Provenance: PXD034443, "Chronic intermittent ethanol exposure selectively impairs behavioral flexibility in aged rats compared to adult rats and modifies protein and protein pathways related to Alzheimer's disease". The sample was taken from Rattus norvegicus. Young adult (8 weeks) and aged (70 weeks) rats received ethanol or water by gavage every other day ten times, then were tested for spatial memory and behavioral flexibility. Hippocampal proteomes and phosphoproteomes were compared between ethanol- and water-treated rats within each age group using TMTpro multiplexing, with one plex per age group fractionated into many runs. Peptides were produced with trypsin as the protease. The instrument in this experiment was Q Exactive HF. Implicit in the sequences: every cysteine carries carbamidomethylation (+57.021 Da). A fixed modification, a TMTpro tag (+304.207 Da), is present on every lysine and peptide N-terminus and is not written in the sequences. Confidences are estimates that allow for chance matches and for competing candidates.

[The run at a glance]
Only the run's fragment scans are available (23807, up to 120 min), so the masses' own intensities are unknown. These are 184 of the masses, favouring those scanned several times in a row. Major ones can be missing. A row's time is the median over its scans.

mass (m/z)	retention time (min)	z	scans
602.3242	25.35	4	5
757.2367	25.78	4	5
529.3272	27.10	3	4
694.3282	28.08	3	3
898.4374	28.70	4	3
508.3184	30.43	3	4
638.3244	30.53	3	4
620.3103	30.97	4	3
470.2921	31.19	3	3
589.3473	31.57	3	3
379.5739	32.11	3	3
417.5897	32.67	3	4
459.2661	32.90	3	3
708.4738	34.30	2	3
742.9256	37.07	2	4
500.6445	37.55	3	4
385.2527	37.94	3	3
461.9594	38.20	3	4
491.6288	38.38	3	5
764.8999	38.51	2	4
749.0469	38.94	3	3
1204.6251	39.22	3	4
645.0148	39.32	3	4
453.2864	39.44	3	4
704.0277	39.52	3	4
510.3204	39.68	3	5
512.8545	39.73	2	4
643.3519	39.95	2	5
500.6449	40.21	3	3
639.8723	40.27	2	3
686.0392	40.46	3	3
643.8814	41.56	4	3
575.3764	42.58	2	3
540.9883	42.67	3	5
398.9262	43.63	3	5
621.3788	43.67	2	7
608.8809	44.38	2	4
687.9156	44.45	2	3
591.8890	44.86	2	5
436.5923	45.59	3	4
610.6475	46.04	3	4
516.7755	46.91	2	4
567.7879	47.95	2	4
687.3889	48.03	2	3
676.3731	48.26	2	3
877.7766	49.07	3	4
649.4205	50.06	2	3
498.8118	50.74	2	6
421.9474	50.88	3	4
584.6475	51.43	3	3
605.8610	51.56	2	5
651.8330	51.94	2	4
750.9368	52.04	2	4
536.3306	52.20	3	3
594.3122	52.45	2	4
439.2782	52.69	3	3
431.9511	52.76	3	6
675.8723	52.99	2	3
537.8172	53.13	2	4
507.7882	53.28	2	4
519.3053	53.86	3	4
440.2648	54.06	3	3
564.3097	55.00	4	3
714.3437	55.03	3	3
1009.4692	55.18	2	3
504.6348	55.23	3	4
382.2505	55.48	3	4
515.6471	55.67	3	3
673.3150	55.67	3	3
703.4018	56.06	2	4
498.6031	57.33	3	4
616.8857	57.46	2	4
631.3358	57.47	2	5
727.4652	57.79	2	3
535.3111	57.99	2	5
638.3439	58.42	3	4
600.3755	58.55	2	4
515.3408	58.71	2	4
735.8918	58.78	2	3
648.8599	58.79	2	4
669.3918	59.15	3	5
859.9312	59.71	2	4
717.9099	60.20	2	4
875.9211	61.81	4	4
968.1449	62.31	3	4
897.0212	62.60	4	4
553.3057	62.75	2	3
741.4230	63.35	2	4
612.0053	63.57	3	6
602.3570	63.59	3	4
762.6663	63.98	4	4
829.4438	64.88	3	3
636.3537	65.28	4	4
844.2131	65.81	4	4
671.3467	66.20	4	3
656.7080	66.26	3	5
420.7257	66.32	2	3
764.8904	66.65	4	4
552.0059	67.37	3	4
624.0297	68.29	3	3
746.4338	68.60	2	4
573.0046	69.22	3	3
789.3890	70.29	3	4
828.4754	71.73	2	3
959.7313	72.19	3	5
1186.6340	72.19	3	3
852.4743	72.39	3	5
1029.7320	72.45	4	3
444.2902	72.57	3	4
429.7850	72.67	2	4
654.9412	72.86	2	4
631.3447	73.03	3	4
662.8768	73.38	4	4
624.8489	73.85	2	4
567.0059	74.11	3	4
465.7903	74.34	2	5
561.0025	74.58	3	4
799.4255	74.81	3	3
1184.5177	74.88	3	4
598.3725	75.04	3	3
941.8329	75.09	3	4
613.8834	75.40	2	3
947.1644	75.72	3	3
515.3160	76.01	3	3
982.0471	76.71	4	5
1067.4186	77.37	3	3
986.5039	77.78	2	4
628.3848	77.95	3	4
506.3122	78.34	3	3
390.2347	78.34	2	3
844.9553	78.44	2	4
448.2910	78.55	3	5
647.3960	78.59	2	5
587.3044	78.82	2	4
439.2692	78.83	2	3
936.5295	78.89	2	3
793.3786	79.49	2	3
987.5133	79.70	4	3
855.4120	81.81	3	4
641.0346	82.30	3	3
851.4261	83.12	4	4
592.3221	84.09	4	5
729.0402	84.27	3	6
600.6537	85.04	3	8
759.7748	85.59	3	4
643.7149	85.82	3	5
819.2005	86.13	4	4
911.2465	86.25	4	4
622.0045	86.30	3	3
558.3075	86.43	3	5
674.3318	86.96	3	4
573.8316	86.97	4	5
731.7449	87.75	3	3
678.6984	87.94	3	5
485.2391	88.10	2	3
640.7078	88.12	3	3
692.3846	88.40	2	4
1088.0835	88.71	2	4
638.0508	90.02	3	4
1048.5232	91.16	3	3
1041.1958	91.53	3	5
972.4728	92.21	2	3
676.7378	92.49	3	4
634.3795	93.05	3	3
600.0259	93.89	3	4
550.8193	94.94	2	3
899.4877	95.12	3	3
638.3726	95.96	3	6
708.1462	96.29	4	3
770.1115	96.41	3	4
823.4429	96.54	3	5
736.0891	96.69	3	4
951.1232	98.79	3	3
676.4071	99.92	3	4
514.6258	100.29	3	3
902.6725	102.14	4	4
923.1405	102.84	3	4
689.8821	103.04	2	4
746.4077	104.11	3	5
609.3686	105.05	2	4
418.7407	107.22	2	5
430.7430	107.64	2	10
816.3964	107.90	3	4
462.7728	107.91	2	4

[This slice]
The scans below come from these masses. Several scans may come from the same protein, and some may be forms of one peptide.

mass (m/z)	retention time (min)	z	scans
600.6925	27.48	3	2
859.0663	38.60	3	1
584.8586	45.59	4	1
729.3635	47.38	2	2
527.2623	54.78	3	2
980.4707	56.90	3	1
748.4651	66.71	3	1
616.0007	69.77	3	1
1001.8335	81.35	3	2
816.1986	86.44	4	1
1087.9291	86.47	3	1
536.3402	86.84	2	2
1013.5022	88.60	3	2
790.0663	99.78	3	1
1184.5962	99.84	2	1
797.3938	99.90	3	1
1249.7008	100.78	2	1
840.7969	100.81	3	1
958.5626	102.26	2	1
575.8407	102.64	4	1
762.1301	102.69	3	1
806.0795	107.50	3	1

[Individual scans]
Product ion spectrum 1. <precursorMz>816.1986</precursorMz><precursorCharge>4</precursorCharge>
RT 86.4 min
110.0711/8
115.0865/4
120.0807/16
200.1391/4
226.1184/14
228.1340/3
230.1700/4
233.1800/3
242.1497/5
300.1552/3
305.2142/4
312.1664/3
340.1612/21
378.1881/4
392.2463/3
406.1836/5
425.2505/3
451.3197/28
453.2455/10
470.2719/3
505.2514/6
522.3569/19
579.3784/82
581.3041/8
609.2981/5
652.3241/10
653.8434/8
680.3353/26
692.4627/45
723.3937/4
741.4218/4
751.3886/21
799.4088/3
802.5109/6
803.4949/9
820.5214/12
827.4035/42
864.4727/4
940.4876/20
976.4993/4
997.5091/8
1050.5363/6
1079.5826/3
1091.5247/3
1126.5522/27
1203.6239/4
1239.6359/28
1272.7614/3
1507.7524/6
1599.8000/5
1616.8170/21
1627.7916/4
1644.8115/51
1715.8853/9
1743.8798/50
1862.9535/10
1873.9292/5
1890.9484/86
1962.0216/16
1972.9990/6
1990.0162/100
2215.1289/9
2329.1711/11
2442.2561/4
Peaks accounted for: y1 +K 451.3197, y2 +A 522.3569, y3 +G 579.3784, y4 +L 692.4627, y5 +Q 820.5214, y9 1272.7614, b1 +S 392.2463, b3 +CG 609.2981, b4 +A 680.3353, b5 +F 827.4035, b6 +L 940.4876, b7 +G 997.5091, b8 +E 1126.5522, b9 +L 1239.6359, b12 +PNG 1507.7524, b13 +H 1644.8115, b14 +V 1743.8798, b15 +F 1890.9484, b16 +V 1990.0162, b18 +PQ 2215.1289, b19 +N 2329.1711, b20 +L 2442.2561, y5-NH3 803.4949, b13-NH3 1627.7916, b15-NH3 1873.9292, b16-NH3 1972.9990, a3 581.3041, a5 799.4088, a13 1616.8170, a14 1715.8853, a15 1862.9535, a16 1962.0216, int. NL-CO 200.1391, int. PQ 226.1184, int. NL 228.1340, int. LQ 242.1497, int. LGE 300.1552, int. PQN 340.1612, int. PNGH 406.1836, int. PQNL 453.2455, int. PNGHV 505.2514, int. PNGHVF 652.3241, Imm-H 110.0711, Imm-F 120.0807, intact tag 305.2142
Rank 1: SCGAFLGELPNGHVFVPQNLQLGAK
Certainty: secure, 99%
Source protein: Complement component receptor 1-like protein (Cr1l, Q63135)

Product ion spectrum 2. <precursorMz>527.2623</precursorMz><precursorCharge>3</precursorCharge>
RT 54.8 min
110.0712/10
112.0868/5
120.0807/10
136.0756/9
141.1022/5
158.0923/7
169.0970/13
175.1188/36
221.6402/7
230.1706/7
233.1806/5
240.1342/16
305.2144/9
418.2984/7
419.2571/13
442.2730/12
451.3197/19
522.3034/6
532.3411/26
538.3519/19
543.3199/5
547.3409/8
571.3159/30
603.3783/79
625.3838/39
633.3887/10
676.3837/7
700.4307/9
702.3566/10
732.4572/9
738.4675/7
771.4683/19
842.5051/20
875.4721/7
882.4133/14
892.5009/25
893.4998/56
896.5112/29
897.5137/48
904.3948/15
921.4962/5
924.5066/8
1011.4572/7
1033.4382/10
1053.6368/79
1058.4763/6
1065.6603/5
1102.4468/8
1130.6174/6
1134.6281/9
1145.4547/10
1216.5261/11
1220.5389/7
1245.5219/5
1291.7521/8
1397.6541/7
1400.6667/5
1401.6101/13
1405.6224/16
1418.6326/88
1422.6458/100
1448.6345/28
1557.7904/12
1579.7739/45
Peaks accounted for: y1 +R 175.1188, y4 +IYA 522.3034, y7 +ACE(na) 904.3948, y8 +E 1033.4382, b1 +I 418.2984, b2 +E 547.3409, b3 +E 676.3837, b6 +ACE(na) 1058.4763, y1-NH3 158.0923, y9-NH3 1145.4547, prec 1579.7739, Imm-R-NH3 112.0868, Imm-Y 136.0756, intact tag 305.2144
Rank 1: IEEACEIYAR plus a sodium ion in place of a proton (+21.982 Da), site not determined
Certainty: uncertain, 40%
Competing matches: other (uncertain, 60%)
Source protein: Alpha-soluble NSF attachment protein (Napa, P54921), if the peptide is right

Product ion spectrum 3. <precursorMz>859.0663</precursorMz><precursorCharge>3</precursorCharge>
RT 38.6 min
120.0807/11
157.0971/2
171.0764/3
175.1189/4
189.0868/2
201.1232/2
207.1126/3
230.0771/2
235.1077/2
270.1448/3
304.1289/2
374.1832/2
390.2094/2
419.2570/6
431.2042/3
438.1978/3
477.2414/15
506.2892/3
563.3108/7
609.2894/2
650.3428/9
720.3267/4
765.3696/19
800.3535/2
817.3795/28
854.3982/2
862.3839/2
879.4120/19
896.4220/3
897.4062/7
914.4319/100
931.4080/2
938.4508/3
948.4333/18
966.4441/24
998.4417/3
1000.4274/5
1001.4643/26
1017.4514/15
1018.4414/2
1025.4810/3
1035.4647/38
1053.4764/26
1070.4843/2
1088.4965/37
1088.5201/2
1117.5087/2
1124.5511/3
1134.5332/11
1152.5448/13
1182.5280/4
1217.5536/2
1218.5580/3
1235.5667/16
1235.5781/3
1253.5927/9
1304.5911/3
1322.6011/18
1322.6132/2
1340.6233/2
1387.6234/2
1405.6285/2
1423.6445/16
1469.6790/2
Peaks accounted for: y1 +R 175.1189, y3 +SQ 390.2094, y4 +S 477.2414, y6 +QD 720.3267, y7 +P 817.3795, y8 +P 914.4319, y9 +S 1001.4643, y10 +S 1088.4965, y11 +F 1235.5667, y12 +S 1322.6011, y13 +T 1423.6445, b1 +N 419.2570, b2 +S 506.2892, b3 +G 563.3108, b4 +S 650.3428, b5 +N(deam) 765.3696, b6 +N 879.4120, b7 +S 966.4441, b8 +S 1053.4764, b9 +V 1152.5448, b10 +T 1253.5927, b11 +S 1340.6233, y7-NH3 800.3535, y8-H2O 896.4220, y8-NH3 897.4062, y10-H2O 1070.4843, y11-H2O 1217.5536, y12-H2O 1304.5911, y13-H2O 1405.6285, b6-NH3 862.3839, b7-H2O 948.4333, b9-H2O 1134.5332, b10-H2O 1235.5781, b11-H2O 1322.6132, b12-H2O 1469.6790, a7 938.4508, a8 1025.4810, a9 1124.5511, int. TS-H2O 171.0764, int. TS 189.0868, int. VT 201.1232, int. SF-CO 207.1126, int. N(deam)N 230.0771, int. SF 235.1077, int. PPQD 438.1978, Imm-F 120.0807
Rank 1: NSGSN(deam)NSSVTSFSSPPQDSSQR
Certainty: probable, 95%
Competing matches: NSGSNN(deam)SSVTSFSSPPQDSSQR (outside chance, 5%)
Source protein: WD repeat domain 47 (Wdr47, G3V9M3)

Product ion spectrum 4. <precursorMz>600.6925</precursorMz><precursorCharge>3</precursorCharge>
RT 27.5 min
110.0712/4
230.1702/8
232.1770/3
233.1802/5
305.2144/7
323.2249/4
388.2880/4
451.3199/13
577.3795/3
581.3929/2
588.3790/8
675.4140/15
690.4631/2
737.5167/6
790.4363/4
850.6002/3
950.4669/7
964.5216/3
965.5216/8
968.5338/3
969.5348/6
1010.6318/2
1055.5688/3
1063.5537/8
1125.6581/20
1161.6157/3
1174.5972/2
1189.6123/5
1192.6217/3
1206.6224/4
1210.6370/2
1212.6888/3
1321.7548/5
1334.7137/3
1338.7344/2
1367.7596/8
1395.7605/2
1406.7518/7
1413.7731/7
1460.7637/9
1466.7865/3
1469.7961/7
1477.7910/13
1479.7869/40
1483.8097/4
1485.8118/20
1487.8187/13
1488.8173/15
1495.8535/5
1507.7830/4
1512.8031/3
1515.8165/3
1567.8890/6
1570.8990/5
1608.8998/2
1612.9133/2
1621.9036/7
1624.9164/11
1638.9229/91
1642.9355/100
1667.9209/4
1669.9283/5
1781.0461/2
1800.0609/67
Peaks accounted for: y1 +K 451.3199, y2 +H 588.3790, y3 +S 675.4140, y4 +N(deam) 790.4363, y5 +C 950.4669, y6 +I 1063.5537, b1 +K 737.5167, b2 +I 850.6002, b3 +C 1010.6318, b4 +N(deam) 1125.6581, b5 +S 1212.6888, prec 1800.0609, Imm-H 110.0712, intact tag 305.2144
Rank 1: KICN(deam)SHK
Certainty: probable, 90%
Source protein: Purine-rich element-binding protein gamma (Purg, A6IVT5)

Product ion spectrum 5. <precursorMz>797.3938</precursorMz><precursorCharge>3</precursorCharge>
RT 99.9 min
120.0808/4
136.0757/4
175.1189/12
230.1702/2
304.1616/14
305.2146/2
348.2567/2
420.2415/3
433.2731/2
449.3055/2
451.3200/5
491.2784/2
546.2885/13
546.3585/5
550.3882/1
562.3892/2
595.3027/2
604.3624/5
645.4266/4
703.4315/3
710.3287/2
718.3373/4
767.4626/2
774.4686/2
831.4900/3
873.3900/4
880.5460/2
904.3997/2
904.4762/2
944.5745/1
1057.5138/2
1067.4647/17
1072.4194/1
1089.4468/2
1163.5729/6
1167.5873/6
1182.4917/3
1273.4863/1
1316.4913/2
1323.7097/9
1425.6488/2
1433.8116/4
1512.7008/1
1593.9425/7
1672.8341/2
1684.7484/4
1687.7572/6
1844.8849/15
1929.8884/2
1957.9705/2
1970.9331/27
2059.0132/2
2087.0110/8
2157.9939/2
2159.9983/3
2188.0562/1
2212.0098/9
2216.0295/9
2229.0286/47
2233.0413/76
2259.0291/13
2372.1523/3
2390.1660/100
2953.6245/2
Peaks accounted for: y1 +R 175.1189, y2 +E 304.1616, y4 +IE 546.2885, y6 +GD 718.3373, y8 +GE 904.3997, y9 +Y 1067.4647, y10 +D 1182.4917, y14 1687.7572, y17 +ALV 1970.9331, b1 +D 420.2415, b2 +A 491.2784, b3 +L 604.3624, b4 +V 703.4315, b5 +Q 831.4900, b6 +L 944.5745, b9 +IE(na)D 1323.7097, b12 +YGE 1672.8341, b14 +GD 1844.8849, b15 +I 1957.9705, b16 +E 2087.0110, y11-NH3 1316.4913, a16 2059.0132, prec 2390.1660, Imm-Y 136.0757, intact tag 305.2146
Rank 1: DALVQLIEDYGEGDIEER and a sodium ion in place of a proton (+21.982 Da), position not fixed by the fragments
Certainty: probable, 90%
Source protein: Purine-rich element-binding protein gamma (Purg, A6IVT5)

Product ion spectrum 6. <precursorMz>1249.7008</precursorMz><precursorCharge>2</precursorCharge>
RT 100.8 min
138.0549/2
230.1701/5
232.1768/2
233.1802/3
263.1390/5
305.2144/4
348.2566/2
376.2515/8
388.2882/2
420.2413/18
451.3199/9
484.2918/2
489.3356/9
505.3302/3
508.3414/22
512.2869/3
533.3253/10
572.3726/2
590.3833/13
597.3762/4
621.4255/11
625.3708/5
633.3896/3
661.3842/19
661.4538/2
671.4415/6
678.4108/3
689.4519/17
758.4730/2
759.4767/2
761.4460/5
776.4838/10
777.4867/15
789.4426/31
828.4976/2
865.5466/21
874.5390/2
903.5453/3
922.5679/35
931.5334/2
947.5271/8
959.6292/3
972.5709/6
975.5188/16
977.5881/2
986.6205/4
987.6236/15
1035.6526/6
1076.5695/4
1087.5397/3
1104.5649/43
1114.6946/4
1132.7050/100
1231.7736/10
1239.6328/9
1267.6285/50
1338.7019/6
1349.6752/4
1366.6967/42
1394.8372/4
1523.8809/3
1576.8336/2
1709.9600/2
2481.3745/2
Peaks accounted for: y1 +K 451.3199, y2 +G 508.3414, y3 +L 621.4255, y5 +PF 865.5466, y6 +G 922.5679, y7 +L 1035.6526, y8 +P 1132.7050, y9 +V 1231.7736, y10 +Y 1394.8372, y11 +E 1523.8809, y12 +W 1709.9600, b1 +D 420.2413, b2 +I 533.3253, b3 +Q 661.3842, b4 +Q 789.4426, b5 +W 975.5188, b6 +E 1104.5649, b7 +Y 1267.6285, b8 +V 1366.6967, b10 +PL 1576.8336, b6-NH3 1087.5397, b8-NH3 1349.6752, a2 505.3302, a3 633.3896, a4 761.4460, a5 947.5271, a6 1076.5695, a7 1239.6328, a8 1338.7019, int. YV 263.1390, int. PLGPF 512.2869, int. PLGPFL 625.3708, intact tag 305.2144
Rank 1: DIQQWEYVPLGPFLGK
Certainty: secure, 99%
Source protein: Fumarylacetoacetase (Fah, P25093)

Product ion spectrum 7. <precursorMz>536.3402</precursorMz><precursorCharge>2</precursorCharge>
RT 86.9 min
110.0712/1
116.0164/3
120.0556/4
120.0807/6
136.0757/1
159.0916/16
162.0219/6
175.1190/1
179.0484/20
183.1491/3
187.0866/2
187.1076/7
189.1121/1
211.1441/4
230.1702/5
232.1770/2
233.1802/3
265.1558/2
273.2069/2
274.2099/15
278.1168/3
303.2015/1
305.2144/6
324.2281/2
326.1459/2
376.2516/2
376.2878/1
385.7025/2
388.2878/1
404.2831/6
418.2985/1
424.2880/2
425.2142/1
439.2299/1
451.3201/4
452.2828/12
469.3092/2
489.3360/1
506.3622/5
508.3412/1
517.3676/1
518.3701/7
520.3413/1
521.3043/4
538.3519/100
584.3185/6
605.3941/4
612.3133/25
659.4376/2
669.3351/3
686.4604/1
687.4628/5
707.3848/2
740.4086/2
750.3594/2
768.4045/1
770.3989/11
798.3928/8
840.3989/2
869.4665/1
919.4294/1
Peaks accounted for: y2 +PA 187.1076, b1 +V 404.2831, b2 +L 517.3676, a1 376.2878, intact tag 305.2144
Rank 1: VLPALSPA
Certainty: probable, 85%
Competing matches: other (outside chance, 15%)
Source protein: Fumarylacetoacetase (Fah, P25093)

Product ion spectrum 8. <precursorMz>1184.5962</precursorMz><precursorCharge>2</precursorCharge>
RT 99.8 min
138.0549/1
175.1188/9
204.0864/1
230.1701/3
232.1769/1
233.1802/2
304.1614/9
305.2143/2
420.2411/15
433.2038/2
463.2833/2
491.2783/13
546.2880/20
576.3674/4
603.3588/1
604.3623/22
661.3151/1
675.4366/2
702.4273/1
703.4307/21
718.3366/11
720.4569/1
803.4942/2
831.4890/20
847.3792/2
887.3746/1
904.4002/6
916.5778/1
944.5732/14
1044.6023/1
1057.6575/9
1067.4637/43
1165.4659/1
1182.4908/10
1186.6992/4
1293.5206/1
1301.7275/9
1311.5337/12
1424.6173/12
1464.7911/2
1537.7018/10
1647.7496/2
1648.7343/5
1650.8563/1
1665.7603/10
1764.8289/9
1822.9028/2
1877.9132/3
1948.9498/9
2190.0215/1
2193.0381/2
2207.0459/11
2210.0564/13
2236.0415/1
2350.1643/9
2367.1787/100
Compared with scan 5, this peptide measures about 21.98 Da lighter. The peaks in common include that scan's b6, y1, y2, y4, y6, y8, y9 and y10. Moved by the same mass: scan 5's b9 to 1301.7275, b12 to 1650.8563, b14 to 1822.9028, y14 to 1665.7603, y17 to 1948.9498.
Peaks accounted for: y1 +R 175.1188, y2 +E 304.1614, y3 +E 433.2038, y4 +I 546.2880, y5 +D 661.3151, y6 +G 718.3366, y7 +E 847.3792, y8 +G 904.4002, y9 +Y 1067.4637, y10 +D 1182.4908, y11 +E 1311.5337, y12 +I 1424.6173, y13 +L 1537.7018, y14 +Q 1665.7603, y15 +V 1764.8289, y16 +L 1877.9132, y17 +A 1948.9498, b1 +D 420.2411, b2 +A 491.2783, b3 +L 604.3623, b4 +V 703.4307, b5 +Q 831.4890, b6 +L 944.5732, b7 +I 1057.6575, b8 +E 1186.6992, b9 +D 1301.7275, b10 +Y 1464.7911, b12 +GE 1650.8563, b14 +GD 1822.9028, y8-NH3 887.3746, y10-NH3 1165.4659, y11-H2O 1293.5206, y14-H2O 1647.7496, y14-NH3 1648.7343, a2 463.2833, a3 576.3674, a4 675.4366, a5 803.4942, a6 916.5778, intact tag 305.2143
Rank 1: DALVQLIEDYGEGDIEER
Certainty: secure, 99%
Source protein: Purine-rich element-binding protein gamma (Purg, A6IVT5)

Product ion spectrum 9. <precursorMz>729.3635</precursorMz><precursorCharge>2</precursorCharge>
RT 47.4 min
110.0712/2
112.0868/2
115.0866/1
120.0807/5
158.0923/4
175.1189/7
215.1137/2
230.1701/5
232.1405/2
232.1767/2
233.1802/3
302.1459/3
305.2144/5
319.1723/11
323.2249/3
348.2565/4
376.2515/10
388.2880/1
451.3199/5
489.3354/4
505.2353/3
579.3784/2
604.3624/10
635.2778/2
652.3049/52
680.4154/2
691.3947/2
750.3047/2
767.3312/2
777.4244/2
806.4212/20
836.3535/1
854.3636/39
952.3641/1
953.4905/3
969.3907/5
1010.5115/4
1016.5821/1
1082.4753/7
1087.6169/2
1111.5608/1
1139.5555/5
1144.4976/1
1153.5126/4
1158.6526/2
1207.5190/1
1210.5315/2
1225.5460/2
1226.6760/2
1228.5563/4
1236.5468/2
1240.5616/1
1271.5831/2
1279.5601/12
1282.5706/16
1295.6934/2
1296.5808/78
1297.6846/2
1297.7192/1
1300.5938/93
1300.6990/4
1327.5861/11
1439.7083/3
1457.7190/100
Peaks accounted for: y1 +R 175.1189, y2 +G 232.1405, y3 +S 319.1723, y5 +GE 505.2353, y6 +F 652.3049, y7 +D 767.3312, y8 +S 854.3636, y9 +D 969.3907, y10 +L 1082.4753, b1 +A 376.2515, b2 +L 489.3354, b3 +D 604.3624, b4 +S 691.3947, b5 +D 806.4212, b6 +F 953.4905, b7 +G 1010.5115, b8 +E 1139.5555, y1-NH3 158.0923, y2-NH3 215.1137, y3-NH3 302.1459, y6-NH3 635.2778, y7-NH3 750.3047, y8-H2O 836.3535, y9-NH3 952.3641, a1 348.2565, a8 1111.5608, prec 1457.7190, Imm-R-NH3 112.0868, Imm-F 120.0807, intact tag 305.2144
Rank 1: ALDSDFGESGR
Certainty: secure, 99%
Source protein: Protocadherin 17 (Predicted) (Pcdh17, A6HU20)

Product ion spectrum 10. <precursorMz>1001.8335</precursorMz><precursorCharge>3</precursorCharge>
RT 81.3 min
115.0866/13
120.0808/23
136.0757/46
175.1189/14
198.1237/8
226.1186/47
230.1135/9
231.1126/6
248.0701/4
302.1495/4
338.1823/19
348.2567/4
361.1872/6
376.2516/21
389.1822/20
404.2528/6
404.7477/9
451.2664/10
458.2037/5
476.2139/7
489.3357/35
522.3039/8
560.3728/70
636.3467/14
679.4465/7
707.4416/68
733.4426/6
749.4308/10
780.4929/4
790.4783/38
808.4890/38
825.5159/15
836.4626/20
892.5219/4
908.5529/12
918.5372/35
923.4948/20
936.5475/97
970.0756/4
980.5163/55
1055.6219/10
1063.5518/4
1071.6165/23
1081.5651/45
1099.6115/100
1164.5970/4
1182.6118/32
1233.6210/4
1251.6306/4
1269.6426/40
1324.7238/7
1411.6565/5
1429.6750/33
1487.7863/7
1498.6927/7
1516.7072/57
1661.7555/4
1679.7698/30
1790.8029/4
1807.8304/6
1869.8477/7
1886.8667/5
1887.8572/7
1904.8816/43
Peaks accounted for: y1 +R 175.1189, y2 +Y 338.1823, y3 +I 451.2664, y4 +A 522.3039, y5 +N 636.3467, y6 +L 749.4308, y7 +S 836.4626, y8 +S 923.4948, y9 +G 980.5163, y10 +T 1081.5651, y11 +T 1182.6118, y12 +S 1269.6426, y13 +C 1429.6750, y14 +S 1516.7072, y15 +Y 1679.7698, y16 +Q 1807.8304, y17 +P 1904.8816, b1 +A 376.2516, b2 +I 489.3357, b3 +A 560.3728, b4 +F 707.4416, b5 +T 808.4890, b6 +Q 936.5475, b7 +Y 1099.6115, b9 +PQ 1324.7238, b10 +Y 1487.7863, y10-H2O 1063.5518, y11-H2O 1164.5970, y12-H2O 1251.6306, y13-H2O 1411.6565, y14-H2O 1498.6927, y15-H2O 1661.7555, y16-NH3 1790.8029, y17-H2O 1886.8667, y17-NH3 1887.8572, b5-H2O 790.4783, b6-H2O 918.5372, a1 348.2567, a4 679.4465, a5 780.4929, a6 908.5529, a7 1071.6165, int. PQ-CO 198.1237, int. PQ 226.1186, int. TQ 230.1135, int. SC 248.0701, int. QYP 389.1822, int. PQYS 476.2139, Imm-F 120.0808, Imm-Y 136.0757
Rank 1: AIAFTQYPQYSCSTTGSSLNAIYR
Certainty: secure, 99%
Source protein: Ferrochelatase (Fech, A0A8I6GEM4)

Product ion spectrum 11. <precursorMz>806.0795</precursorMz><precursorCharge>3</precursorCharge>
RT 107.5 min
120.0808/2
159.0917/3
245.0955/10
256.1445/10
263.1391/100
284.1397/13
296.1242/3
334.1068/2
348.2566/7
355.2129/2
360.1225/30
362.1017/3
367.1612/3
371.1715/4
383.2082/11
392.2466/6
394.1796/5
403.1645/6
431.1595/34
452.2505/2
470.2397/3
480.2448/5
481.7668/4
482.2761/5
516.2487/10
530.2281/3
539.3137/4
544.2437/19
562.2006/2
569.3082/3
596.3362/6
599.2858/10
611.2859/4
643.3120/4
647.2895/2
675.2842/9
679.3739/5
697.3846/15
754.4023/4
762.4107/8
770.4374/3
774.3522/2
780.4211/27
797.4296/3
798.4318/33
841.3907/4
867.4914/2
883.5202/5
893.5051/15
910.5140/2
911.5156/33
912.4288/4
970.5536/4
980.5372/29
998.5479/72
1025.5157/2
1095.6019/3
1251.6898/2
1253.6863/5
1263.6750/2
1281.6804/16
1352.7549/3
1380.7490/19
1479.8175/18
Peaks accounted for: y2 +PF 263.1391, y3 +M 394.1796, b1 +S 392.2466, b2 +F 539.3137, b3 +G 596.3362, b4 +T 697.3846, b5 +T 798.4318, b6 +I 911.5156, b7 +S 998.5479, b8 +P 1095.6019, b9 +W 1281.6804, b10 +V 1380.7490, b11 +V 1479.8175, b4-H2O 679.3739, b5-H2O 780.4211, b6-H2O 893.5051, b7-H2O 980.5372, b9-H2O 1263.6750, a5 770.4374, a6 883.5202, a7 970.5536, a9 1253.6863, a10 1352.7549, int. PM(ox) 245.0955, int. PW-CO 256.1445, int. PW 284.1397, int. M(ox)DA 334.1068, int. PM(ox)D 360.1225, int. SPW 371.1715, int. PWV 383.2082, int. PM(ox)DA 431.1595, int. SPWV 470.2397, int. PWVV 482.2761, int. PM(ox)DAL 544.2437, int. PM(ox)DALM 675.2842, Imm-F 120.0808, Imm-W 159.0917
Rank 1: SFGTTISPWVVPM(ox)DALMPF
Certainty: probable, 90%
Competing matches: SFGTTISPWVVP(ox)MDALMPF (outside chance, 5%)
Source protein: Fumarylacetoacetase (Fah, P25093)

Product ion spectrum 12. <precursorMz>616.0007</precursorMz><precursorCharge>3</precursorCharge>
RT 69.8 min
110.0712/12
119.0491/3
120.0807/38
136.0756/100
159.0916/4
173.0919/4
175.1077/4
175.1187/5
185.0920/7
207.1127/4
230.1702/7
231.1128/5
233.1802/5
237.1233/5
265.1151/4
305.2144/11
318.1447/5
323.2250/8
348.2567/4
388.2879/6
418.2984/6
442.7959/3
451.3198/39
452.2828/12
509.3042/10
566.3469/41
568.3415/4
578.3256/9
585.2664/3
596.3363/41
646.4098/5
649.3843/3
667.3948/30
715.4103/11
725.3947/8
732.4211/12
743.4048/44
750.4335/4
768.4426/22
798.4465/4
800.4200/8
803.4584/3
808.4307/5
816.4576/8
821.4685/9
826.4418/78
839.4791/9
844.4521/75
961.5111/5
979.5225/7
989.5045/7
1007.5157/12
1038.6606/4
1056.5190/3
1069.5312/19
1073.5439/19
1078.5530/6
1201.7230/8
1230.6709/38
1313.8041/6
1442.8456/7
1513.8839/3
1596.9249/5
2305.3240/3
Peaks accounted for: y1 +K 451.3198, y2 +D 566.3469, y3 +T 667.3948, y4 +T 768.4426, y5 +A 839.4791, b1 +F 452.2828, b2 +G 509.3042, b3 +S 596.3363, b4 +F 743.4048, b5 +T 844.4521, b6 +Y 1007.5157, b7 +A 1078.5530, y3-H2O 649.3843, y4-H2O 750.4335, y5-H2O 821.4685, b3-H2O 578.3256, b4-H2O 725.3947, b5-H2O 826.4418, b6-H2O 989.5045, a3 568.3415, a4 715.4103, a5 816.4576, a6 979.5225, int. AT 173.0919, Imm-F 120.0807, Imm-Y 136.0756, intact tag 305.2144
Rank 1: FGSFTYATTDK
Certainty: secure, 99%
Source protein: Anaphase-promoting complex subunit 4 (Anapc4, A0ABK0LM14)

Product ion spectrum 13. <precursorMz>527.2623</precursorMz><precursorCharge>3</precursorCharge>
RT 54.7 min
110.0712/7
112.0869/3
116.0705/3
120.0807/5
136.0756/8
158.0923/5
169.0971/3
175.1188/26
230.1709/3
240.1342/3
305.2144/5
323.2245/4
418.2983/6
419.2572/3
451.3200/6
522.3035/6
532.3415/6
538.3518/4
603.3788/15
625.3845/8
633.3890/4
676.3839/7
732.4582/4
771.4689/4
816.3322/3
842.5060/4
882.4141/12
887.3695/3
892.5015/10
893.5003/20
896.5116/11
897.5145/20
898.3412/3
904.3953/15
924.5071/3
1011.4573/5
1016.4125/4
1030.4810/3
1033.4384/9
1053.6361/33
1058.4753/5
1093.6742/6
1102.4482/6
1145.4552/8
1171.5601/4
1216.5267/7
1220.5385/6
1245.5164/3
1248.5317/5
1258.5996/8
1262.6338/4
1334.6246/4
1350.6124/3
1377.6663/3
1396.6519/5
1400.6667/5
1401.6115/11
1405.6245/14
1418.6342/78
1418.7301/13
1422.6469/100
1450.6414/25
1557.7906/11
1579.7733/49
Peaks accounted for: y1 +R 175.1188, y4 +IYA 522.3035, y7 +ACE 882.4141, y8 +E(na) 1033.4384, b1 +I 418.2983, b6 1058.4753, b7 +I 1171.5601, b8 +Y 1334.6246, y1-NH3 158.0923, y8-NH3 1016.4125, y9-NH3 1145.4552, a6 1030.4810, prec 1579.7733, Imm-R-NH3 112.0869, Imm-Y 136.0756, intact tag 305.2144
Rank 1: IEEACEIYAR with a sodium ion in place of a proton (+21.982 Da); the site is not settled
Certainty: uncertain, 40%
Competing matches: other (uncertain, 60%)
Source protein: Alpha-soluble NSF attachment protein (Napa, P54921), if the peptide is right

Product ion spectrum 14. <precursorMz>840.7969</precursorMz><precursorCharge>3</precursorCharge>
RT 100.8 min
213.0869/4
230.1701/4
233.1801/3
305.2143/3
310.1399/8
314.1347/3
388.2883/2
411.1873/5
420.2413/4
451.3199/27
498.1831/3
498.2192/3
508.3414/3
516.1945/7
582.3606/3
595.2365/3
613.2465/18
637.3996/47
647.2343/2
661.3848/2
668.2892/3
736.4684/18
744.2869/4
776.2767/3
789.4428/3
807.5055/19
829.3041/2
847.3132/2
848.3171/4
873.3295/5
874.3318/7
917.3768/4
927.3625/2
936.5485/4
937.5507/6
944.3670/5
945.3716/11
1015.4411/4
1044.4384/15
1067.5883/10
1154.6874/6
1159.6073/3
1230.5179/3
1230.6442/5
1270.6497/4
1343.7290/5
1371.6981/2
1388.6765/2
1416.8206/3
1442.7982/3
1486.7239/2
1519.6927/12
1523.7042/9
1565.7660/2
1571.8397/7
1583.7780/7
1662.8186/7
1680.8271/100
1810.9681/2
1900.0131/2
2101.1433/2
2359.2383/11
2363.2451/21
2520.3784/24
Peaks accounted for: y1 +K 451.3199, y2 +G 508.3414, y15 2101.1433, b1 +D 420.2413, b3 +IQ 661.3848, b4 +Q 789.4428, b8 1388.6765, prec 2520.3784, intact tag 305.2143
Rank 1: DIQQWEYVPLGPFLGK + a sodium ion in place of a proton (+21.982 Da) (site open)
Certainty: uncertain, 40%
Competing matches: other (uncertain, 60%)
Source protein: Fumarylacetoacetase (Fah, P25093), if the peptide is right

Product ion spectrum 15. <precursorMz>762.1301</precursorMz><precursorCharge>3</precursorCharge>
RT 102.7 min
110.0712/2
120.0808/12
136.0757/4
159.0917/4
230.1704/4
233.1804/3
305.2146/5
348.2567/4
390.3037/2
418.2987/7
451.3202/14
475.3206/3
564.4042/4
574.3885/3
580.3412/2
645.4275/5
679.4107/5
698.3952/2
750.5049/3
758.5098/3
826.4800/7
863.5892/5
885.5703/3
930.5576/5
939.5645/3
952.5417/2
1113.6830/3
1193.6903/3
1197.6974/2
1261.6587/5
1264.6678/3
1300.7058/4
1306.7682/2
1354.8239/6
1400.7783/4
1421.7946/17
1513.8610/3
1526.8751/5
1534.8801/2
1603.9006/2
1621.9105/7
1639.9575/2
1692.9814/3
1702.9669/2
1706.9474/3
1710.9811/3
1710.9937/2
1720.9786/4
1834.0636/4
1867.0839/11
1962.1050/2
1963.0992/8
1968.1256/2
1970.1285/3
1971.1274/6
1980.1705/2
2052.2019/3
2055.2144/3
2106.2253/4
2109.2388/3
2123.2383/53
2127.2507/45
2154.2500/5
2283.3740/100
Peaks accounted for: y1 +K 451.3202, y2 +I 564.4042, y4 +SV 750.5049, y5 +L 863.5892, y11 1526.8751, y12 +I 1639.9575, y13 +A 1710.9937, y15 +GV 1867.0839, b1 +I 418.2987, b2 +G 475.3206, b3 +V 574.3885, b4 +A 645.4275, b5 +I 758.5098, b7 +GD(na) 952.5417, b9 +QI 1193.6903, b10 +L 1306.7682, b11 +D 1421.7946, b12 +L 1534.8801, b13 +S 1621.9105, b14 +V 1720.9786, b15 +I 1834.0636, y13-H2O 1692.9814, b13-H2O 1603.9006, b14-H2O 1702.9669, a1 390.3037, intact tag 305.2146
Rank 1: IGVAIGDQILDLSVIK with a sodium ion in place of a proton (+21.982 Da) (unlocalised)
Certainty: probable, 90%
Source protein: Fumarylacetoacetase (Fah, P25093)

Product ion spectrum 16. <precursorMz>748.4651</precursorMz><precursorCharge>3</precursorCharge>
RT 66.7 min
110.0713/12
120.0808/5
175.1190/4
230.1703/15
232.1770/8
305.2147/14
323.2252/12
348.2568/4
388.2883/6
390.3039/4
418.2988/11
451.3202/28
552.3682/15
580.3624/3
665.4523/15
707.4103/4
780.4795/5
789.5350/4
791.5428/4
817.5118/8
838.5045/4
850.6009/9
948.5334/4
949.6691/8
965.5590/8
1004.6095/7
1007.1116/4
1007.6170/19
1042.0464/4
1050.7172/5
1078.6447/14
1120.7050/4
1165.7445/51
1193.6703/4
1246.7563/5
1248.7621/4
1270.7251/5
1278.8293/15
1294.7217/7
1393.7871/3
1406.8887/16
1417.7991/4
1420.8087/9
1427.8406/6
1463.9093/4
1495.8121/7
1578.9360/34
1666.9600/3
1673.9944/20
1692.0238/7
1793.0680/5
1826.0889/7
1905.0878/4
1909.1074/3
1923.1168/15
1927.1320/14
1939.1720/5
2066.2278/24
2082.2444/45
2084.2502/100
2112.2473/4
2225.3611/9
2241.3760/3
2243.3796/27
Peaks accounted for: y1 +K 451.3202, y2 +T 552.3682, y3 +L 665.4523, y4 +D 780.4795, y6 +QG 965.5590, y7 +L 1078.6447, y8 +D 1193.6703, y9 +T 1294.7217, y10 +V 1393.7871, y11 +K 1826.0889, b1 +I 418.2988, b2 +K 850.6009, b3 +V 949.6691, b4 +T 1050.7172, b5 +D 1165.7445, b6 +L 1278.8293, b7 +Q 1406.8887, b8 +G 1463.9093, b9 +D 1578.9360, b10 +L 1692.0238, b11 +T 1793.0680, y6-NH3 948.5334, a1 390.3039, prec 2243.3796, intact tag 305.2147
Rank 1: IKVTDLQGDLTK
Certainty: secure, 99%
Source protein: WD repeat domain 47 (Wdr47, G3V9M3)

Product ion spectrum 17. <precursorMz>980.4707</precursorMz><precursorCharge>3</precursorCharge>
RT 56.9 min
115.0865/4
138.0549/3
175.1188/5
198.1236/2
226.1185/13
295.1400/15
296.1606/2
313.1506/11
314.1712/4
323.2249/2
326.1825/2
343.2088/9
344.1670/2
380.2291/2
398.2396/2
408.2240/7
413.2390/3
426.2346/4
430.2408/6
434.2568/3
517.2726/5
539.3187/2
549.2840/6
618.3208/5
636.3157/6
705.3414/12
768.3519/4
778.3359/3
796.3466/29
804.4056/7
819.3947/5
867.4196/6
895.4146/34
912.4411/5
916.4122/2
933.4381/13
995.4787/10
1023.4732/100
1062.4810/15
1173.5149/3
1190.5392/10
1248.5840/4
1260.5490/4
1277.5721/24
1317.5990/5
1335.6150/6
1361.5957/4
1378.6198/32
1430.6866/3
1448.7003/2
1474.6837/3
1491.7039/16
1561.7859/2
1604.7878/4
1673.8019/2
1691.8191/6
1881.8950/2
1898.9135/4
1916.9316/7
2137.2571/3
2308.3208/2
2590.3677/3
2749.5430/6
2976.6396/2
Peaks accounted for: y1 +R 175.1188, y3 +PA 343.2088, y4 +S 430.2408, y5 +S 517.2726, y6 +T 618.3208, y8 +NS 819.3947, y9 +N 933.4381, y10 +E 1062.4810, y11 +Q 1190.5392, y12 +S 1277.5721, y13 +T 1378.6198, y14 +L 1491.7039, y15 +L 1604.7878, y16 +S 1691.8191, y18 +PQ 1916.9316, b1 +E 434.2568, b2 +D 549.2840, b3 +S 636.3157, b4 +C 796.3466, b5 +V 895.4146, b6 +Q 1023.4732, b8 +PQ 1248.5840, b9 +S 1335.6150, b10 +L 1448.7003, b11 +L 1561.7859, y3-NH3 326.1825, y9-NH3 916.4122, y11-NH3 1173.5149, y12-NH3 1260.5490, y13-NH3 1361.5957, y14-NH3 1474.6837, y16-H2O 1673.8019, y18-H2O 1898.9135, b4-H2O 778.3359, b9-H2O 1317.5990, b10-H2O 1430.6866, a4 768.3519, a5 867.4196, a6 995.4787, int. QP-CO 198.1236, int. QP 226.1185, int. PQS-H2O 295.1400, int. PQS 313.1506, int. PQSL 426.2346, int. PQSLL 539.3187
Rank 1: EDSCVQPQSLLTSQENNSTSSPAR
Certainty: secure, 99%
Source protein: Complement component receptor 1-like protein (Cr1l, Q63135)

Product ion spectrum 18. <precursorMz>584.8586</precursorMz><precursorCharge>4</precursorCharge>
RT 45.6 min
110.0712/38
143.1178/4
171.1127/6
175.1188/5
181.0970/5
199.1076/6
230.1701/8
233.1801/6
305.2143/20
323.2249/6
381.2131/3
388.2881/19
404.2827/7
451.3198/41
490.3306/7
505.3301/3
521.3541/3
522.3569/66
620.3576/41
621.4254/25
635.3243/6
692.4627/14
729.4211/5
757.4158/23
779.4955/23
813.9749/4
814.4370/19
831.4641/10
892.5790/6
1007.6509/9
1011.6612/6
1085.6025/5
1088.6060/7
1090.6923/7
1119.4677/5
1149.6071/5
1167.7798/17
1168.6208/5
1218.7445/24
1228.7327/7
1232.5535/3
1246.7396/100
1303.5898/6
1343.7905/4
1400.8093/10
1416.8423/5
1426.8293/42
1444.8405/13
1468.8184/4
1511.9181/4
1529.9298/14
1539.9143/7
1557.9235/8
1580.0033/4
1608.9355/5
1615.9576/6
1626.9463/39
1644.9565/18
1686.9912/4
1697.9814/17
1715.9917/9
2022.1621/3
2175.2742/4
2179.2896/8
Peaks accounted for: y1 +K 451.3198, y2 +A 522.3569, y3 +V 621.4254, y4 +A 692.4627, y5 +S 779.4955, y6 +L 892.5790, y10 1580.0033, b1 +V 404.2827, b2 +T 505.3301, b3 +D 620.3576, b4 +H 757.4158, b5 +G 814.4370, b6 +K 1246.7396, b7 +P 1343.7905, b8 +T 1444.8405, b9 +L 1557.9235, b10 +S 1644.9565, b11 +A 1715.9917, b6-H2O 1228.7327, b8-H2O 1426.8293, b9-H2O 1539.9143, b10-H2O 1626.9463, b10-H2O++ 813.9749, b11-H2O 1697.9814, a4 729.4211, a6 1218.7445, a8 1416.8423, a9 1529.9298, int. AV-CO 143.1178, int. AV 171.1127, int. PT-H2O 181.0970, int. PT 199.1076, int. GK 490.3306, Imm-H 110.0712, intact tag 305.2143
Rank 1: VTDHGKPTLSAVAK
Certainty: secure, 99%
Source protein: Protocadherin 17 (Predicted) (Pcdh17, A6HU20)

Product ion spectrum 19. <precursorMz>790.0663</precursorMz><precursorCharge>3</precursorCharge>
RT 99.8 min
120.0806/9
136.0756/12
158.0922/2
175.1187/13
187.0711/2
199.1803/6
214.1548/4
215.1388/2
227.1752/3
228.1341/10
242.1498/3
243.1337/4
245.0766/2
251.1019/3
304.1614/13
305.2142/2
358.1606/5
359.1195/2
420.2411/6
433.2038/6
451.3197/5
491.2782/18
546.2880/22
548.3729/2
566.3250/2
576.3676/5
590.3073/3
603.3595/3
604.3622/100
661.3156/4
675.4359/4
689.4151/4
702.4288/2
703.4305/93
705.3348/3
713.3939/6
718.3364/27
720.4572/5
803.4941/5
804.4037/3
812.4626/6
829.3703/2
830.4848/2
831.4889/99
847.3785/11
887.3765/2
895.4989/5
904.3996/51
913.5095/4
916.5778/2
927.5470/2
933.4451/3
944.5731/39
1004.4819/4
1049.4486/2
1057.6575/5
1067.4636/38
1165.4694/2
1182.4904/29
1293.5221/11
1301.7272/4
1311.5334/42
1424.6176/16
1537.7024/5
Same neutral mass as scan 8, in a different charge state and at about the same time. The peaks in common include scan 8's y6, y7, y8, y9, y10, y11, y12 and y13.
Peaks accounted for: y1 +R 175.1187, y2 +E 304.1614, y3 +E 433.2038, y4 +I 546.2880, y5 +D 661.3156, y6 +G 718.3364, y7 +E 847.3785, y8 +G 904.3996, y9 +Y 1067.4636, y10 +D 1182.4904, y11 +E 1311.5334, y12 +I 1424.6176, y13 +L 1537.7024, b1 +D 420.2411, b2 +A 491.2782, b3 +L 604.3622, b4 +V 703.4305, b5 +Q 831.4889, b6 +L 944.5731, b7 +I 1057.6575, b9 +ED 1301.7272, y1-NH3 158.0922, y7-H2O 829.3703, y8-NH3 887.3765, y9-H2O 1049.4486, y10-NH3 1165.4694, y11-H2O 1293.5221, b6-NH3 927.5470, a3 576.3676, a4 675.4359, a5 803.4941, a6 916.5778, int. GE 187.0711, int. LI-CO 199.1803, int. QL-CO 214.1548, int. IE-CO 215.1388, int. LI 227.1752, int. VQ 228.1341, int. QL 242.1498, int. IE 243.1337, int. ED 245.0766, int. IED 358.1606, int. GEGD 359.1195, Imm-Y 136.0756, intact tag 305.2142
Rank 1: DALVQLIEDYGEGDIEER
Certainty: secure, 99%
Source protein: Purine-rich element-binding protein gamma (Purg, A6IVT5)

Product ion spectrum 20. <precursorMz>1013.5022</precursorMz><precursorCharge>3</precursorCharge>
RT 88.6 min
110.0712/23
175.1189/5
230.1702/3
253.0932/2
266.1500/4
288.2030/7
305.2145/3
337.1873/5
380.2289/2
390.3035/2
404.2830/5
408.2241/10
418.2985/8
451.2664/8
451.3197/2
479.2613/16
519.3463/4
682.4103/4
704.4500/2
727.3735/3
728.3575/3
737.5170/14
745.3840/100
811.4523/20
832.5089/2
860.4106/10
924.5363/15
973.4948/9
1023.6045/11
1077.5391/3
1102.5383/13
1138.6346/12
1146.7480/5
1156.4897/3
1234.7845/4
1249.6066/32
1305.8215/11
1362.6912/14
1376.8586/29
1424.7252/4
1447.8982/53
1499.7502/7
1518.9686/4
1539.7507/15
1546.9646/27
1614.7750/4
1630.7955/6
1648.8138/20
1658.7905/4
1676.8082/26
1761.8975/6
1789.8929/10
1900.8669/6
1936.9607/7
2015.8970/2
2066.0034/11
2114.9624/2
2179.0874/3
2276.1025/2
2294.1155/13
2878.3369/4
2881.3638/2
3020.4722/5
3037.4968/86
Peaks accounted for: y1 +R 175.1189, y2 +I 288.2030, y7 745.3840, y8 +D 860.4106, y9 +I 973.4948, y10 +E 1102.5383, y11 +F 1249.6066, y12 +L 1362.6912, y13 +H 1499.7502, y14 +D 1614.7750, y17 +GND 1900.8669, y18 +D 2015.8970, y19 +V 2114.9624, b1 +L 418.2985, b2 +T 519.3463, b3 +Y 682.4103, b4 +E 811.4523, b5 +I 924.5363, b6 +V 1023.6045, b7 +D 1138.6346, b10 +GND 1424.7252, b11 +D 1539.7507, b12 +H 1676.8082, b13 +L 1789.8929, b14 +F 1936.9607, b15 +E 2066.0034, b16 +I 2179.0874, b17 +D 2294.1155, y7-H2O 727.3735, y7-NH3 728.3575, b12-H2O 1658.7905, b17-H2O 2276.1025, a1 390.3035, a12 1648.8138, a13 1761.8975, int. DH 253.0932, Imm-H 110.0712, intact tag 305.2145
Rank 1: LTYEIVDGNDDHLFEIDPSSGEIR
Certainty: secure, 99%
Source protein: Protocadherin 17 (Predicted) (Pcdh17, A6HU20)

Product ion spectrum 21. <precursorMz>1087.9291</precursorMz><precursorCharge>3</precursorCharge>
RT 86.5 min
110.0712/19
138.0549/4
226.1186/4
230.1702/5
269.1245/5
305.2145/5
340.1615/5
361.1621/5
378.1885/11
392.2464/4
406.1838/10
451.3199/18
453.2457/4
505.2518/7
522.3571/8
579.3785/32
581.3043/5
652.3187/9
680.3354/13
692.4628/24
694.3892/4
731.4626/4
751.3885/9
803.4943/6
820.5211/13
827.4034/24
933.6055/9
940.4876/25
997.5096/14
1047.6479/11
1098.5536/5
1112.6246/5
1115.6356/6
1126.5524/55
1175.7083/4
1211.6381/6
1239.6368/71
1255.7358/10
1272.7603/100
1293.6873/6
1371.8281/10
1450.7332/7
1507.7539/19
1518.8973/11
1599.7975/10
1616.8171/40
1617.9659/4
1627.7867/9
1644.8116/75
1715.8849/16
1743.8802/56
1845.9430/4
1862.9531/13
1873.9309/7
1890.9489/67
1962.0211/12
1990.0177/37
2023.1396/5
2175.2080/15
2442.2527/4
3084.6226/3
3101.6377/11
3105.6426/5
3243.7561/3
The same neutral mass as scan 1, in a different charge state and at about the same time. The peaks in common include that scan's b16, b20, y1, y2, y3, y4, y5 and y9.
Peaks accounted for: y1 +K 451.3199, y2 +A 522.3571, y3 +G 579.3785, y4 +L 692.4628, y5 +Q 820.5211, y6 +L 933.6055, y7 +N 1047.6479, y8 +Q 1175.7083, y9 +P 1272.7603, y10 +V 1371.8281, y11 +F 1518.8973, y12 +V 1617.9659, y16 2023.1396, b1 +S 392.2464, b4 +CGA 680.3354, b5 +F 827.4034, b6 +L 940.4876, b7 +G 997.5096, b8 +E 1126.5524, b9 +L 1239.6368, b11 +PN 1450.7332, b12 +G 1507.7539, b13 +H 1644.8116, b14 +V 1743.8802, b15 +F 1890.9489, b16 +V 1990.0177, b20 2442.2527, y5-NH3 803.4943, y9-NH3 1255.7358, b13-NH3 1627.7867, b15-NH3 1873.9309, a3 581.3043, a8 1098.5536, a9 1211.6381, a13 1616.8171, a14 1715.8849, a15 1862.9531, a16 1962.0211, int. PQ 226.1186, int. PNG 269.1245, int. PQN 340.1615, int. PNGH 406.1838, int. PQNL 453.2457, int. PNGHV 505.2518, int. PNGHVF 652.3187, int. PQNLQL 694.3892, Imm-H 110.0712, intact tag 305.2145
Rank 1: SCGAFLGELPNGHVFVPQNLQLGAK
Certainty: secure, 99%
Source protein: Complement component receptor 1-like protein (Cr1l, Q63135)

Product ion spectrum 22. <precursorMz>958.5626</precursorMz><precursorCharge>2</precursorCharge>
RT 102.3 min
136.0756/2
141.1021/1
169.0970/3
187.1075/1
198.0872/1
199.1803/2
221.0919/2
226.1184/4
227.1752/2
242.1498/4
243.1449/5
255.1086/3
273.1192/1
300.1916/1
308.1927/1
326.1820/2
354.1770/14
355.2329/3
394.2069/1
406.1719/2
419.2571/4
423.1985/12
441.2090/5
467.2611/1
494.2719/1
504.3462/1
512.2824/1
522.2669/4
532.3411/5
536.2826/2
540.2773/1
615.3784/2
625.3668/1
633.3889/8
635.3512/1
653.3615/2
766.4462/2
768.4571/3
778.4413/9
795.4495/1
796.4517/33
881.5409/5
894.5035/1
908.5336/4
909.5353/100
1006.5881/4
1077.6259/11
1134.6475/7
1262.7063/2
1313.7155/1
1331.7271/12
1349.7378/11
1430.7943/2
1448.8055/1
Peaks accounted for: none
Rank 1: unknown

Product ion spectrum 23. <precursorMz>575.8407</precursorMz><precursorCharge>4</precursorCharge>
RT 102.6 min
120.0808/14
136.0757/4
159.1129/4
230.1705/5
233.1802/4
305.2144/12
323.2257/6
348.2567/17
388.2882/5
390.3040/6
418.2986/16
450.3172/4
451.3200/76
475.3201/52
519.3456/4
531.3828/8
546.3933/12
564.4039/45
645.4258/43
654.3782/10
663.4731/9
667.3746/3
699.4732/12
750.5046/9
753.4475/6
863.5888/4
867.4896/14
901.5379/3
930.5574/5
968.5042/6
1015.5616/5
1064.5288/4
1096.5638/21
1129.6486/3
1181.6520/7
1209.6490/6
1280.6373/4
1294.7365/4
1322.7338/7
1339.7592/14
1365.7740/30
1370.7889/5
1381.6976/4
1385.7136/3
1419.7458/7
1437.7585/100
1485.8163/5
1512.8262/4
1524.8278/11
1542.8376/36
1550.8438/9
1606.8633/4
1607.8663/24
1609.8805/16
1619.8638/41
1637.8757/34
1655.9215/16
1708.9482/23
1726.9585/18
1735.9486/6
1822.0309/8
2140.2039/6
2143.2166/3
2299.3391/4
Relative to scan 15, this peptide measures about 15.97 Da heavier. Recurring here: that scan's b1, b2, b4, y1, y2, y4 and y5. Moved by the same mass: scan 15's b7 to 968.5042, b9 to 1209.6490, b10 to 1322.7338, b11 to 1437.7585, b12 to 1550.8438.
Peaks accounted for: y1 +K 451.3200, y2 +I 564.4039, y3 +V 663.4731, y4 +S 750.5046, y5 +L 863.5888, y10 1485.8163, y11 +G 1542.8376, y12 +I 1655.9215, y13 +A 1726.9585, b1 +I 418.2986, b2 +G 475.3201, b4 +VA 645.4258, b7 +IGD(ca) 968.5042, b8 +Q 1096.5638, b9 +I 1209.6490, b10 +L 1322.7338, b11 +D 1437.7585, b12 +L 1550.8438, b13 +S 1637.8757, y11-H2O 1524.8278, y13-H2O 1708.9482, b11-H2O 1419.7458, b13-H2O 1619.8638, a1 390.3040, a3 546.3933, a9 1181.6520, a10 1294.7365, a13 1609.8805, intact tag 305.2144
Rank 1: IGVAIGDQILDLSVIK with a calcium ion in place of two protons (+37.947 Da) (unlocalised)
Certainty: probable, 90%
Source protein: Fumarylacetoacetase (Fah, P25093)

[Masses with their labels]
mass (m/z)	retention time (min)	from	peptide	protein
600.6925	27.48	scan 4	KICN(deam)SHK	Purg
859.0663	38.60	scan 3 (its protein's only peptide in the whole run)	NSGSN(deam)NSSVTSFSSPPQDSSQR (site uncertain)	Wdr47 (rests on one peptide)
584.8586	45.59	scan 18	VTDHGKPTLSAVAK	Pcdh17
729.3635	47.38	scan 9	ALDSDFGESGR	Pcdh17
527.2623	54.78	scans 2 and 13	IEEACEIYAR plus a sodium ion in place of a proton (+21.982 Da), site not determined (only a guess)	Napa, if the peptide is right
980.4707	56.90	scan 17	EDSCVQPQSLLTSQENNSTSSPAR	Cr1l
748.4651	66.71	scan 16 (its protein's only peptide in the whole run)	IKVTDLQGDLTK	Wdr47 (rests on one peptide)
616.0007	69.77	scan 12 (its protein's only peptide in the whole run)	FGSFTYATTDK	Anapc4 (rests on one peptide)
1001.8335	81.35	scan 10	AIAFTQYPQYSCSTTGSSLNAIYR	Fech
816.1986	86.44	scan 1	SCGAFLGELPNGHVFVPQNLQLGAK	Cr1l
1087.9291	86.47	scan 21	SCGAFLGELPNGHVFVPQNLQLGAK	Cr1l
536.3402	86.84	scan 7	VLPALSPA	Fah
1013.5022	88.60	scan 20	LTYEIVDGNDDHLFEIDPSSGEIR	Pcdh17
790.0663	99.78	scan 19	DALVQLIEDYGEGDIEER	Purg
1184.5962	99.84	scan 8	DALVQLIEDYGEGDIEER	Purg
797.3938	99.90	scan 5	DALVQLIEDYGEGDIEER, carrying a sodium ion in place of a proton (+21.982 Da) at an undetermined site	Purg
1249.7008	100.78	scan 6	DIQQWEYVPLGPFLGK	Fah
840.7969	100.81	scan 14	DIQQWEYVPLGPFLGK with a sodium ion in place of a proton (+21.982 Da); the site is not settled (only a guess)	Fah, if the peptide is right
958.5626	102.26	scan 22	unlabelled	-
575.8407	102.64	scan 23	IGVAIGDQILDLSVIK, carrying a calcium ion in place of two protons (+37.947 Da) at an undetermined site	Fah
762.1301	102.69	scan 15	IGVAIGDQILDLSVIK with a sodium ion in place of a proton (+21.982 Da); the site is not settled	Fah
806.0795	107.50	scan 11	SFGTTISPWVVPM(ox)DALMPF (site uncertain)	Fah

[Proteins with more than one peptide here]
- Scans 1, 17 and 21: 2 peptides of Complement component receptor 1-like protein (Cr1l, Q63135). These scans cover residues 293-317 and 529-552 of its 559 residues.
- Scans 3 and 16: 2 peptides of WD repeat domain 47 (Wdr47, G3V9M3). These scans cover residues 518-539 and 875-886 of its 928 residues.
- Scans 4, 5, 8 and 19: 2 peptides of Purine-rich element-binding protein gamma (Purg, A6IVT5). These scans cover residues 238-255 and 327-333 of its 351 residues.
- Scans 6, 7, 11, 15 and 23: 4 peptides of Fumarylacetoacetase (Fah, P25093). These scans cover residues 32-47, 238-272 and 412-419 of its 419 residues. Scan 14 may belong here too.
- Scans 9, 18 and 20: 3 peptides of Protocadherin 17 (Predicted) (Pcdh17, A6HU20). These scans cover residues 612-646 and 665-678 of its 1208 residues.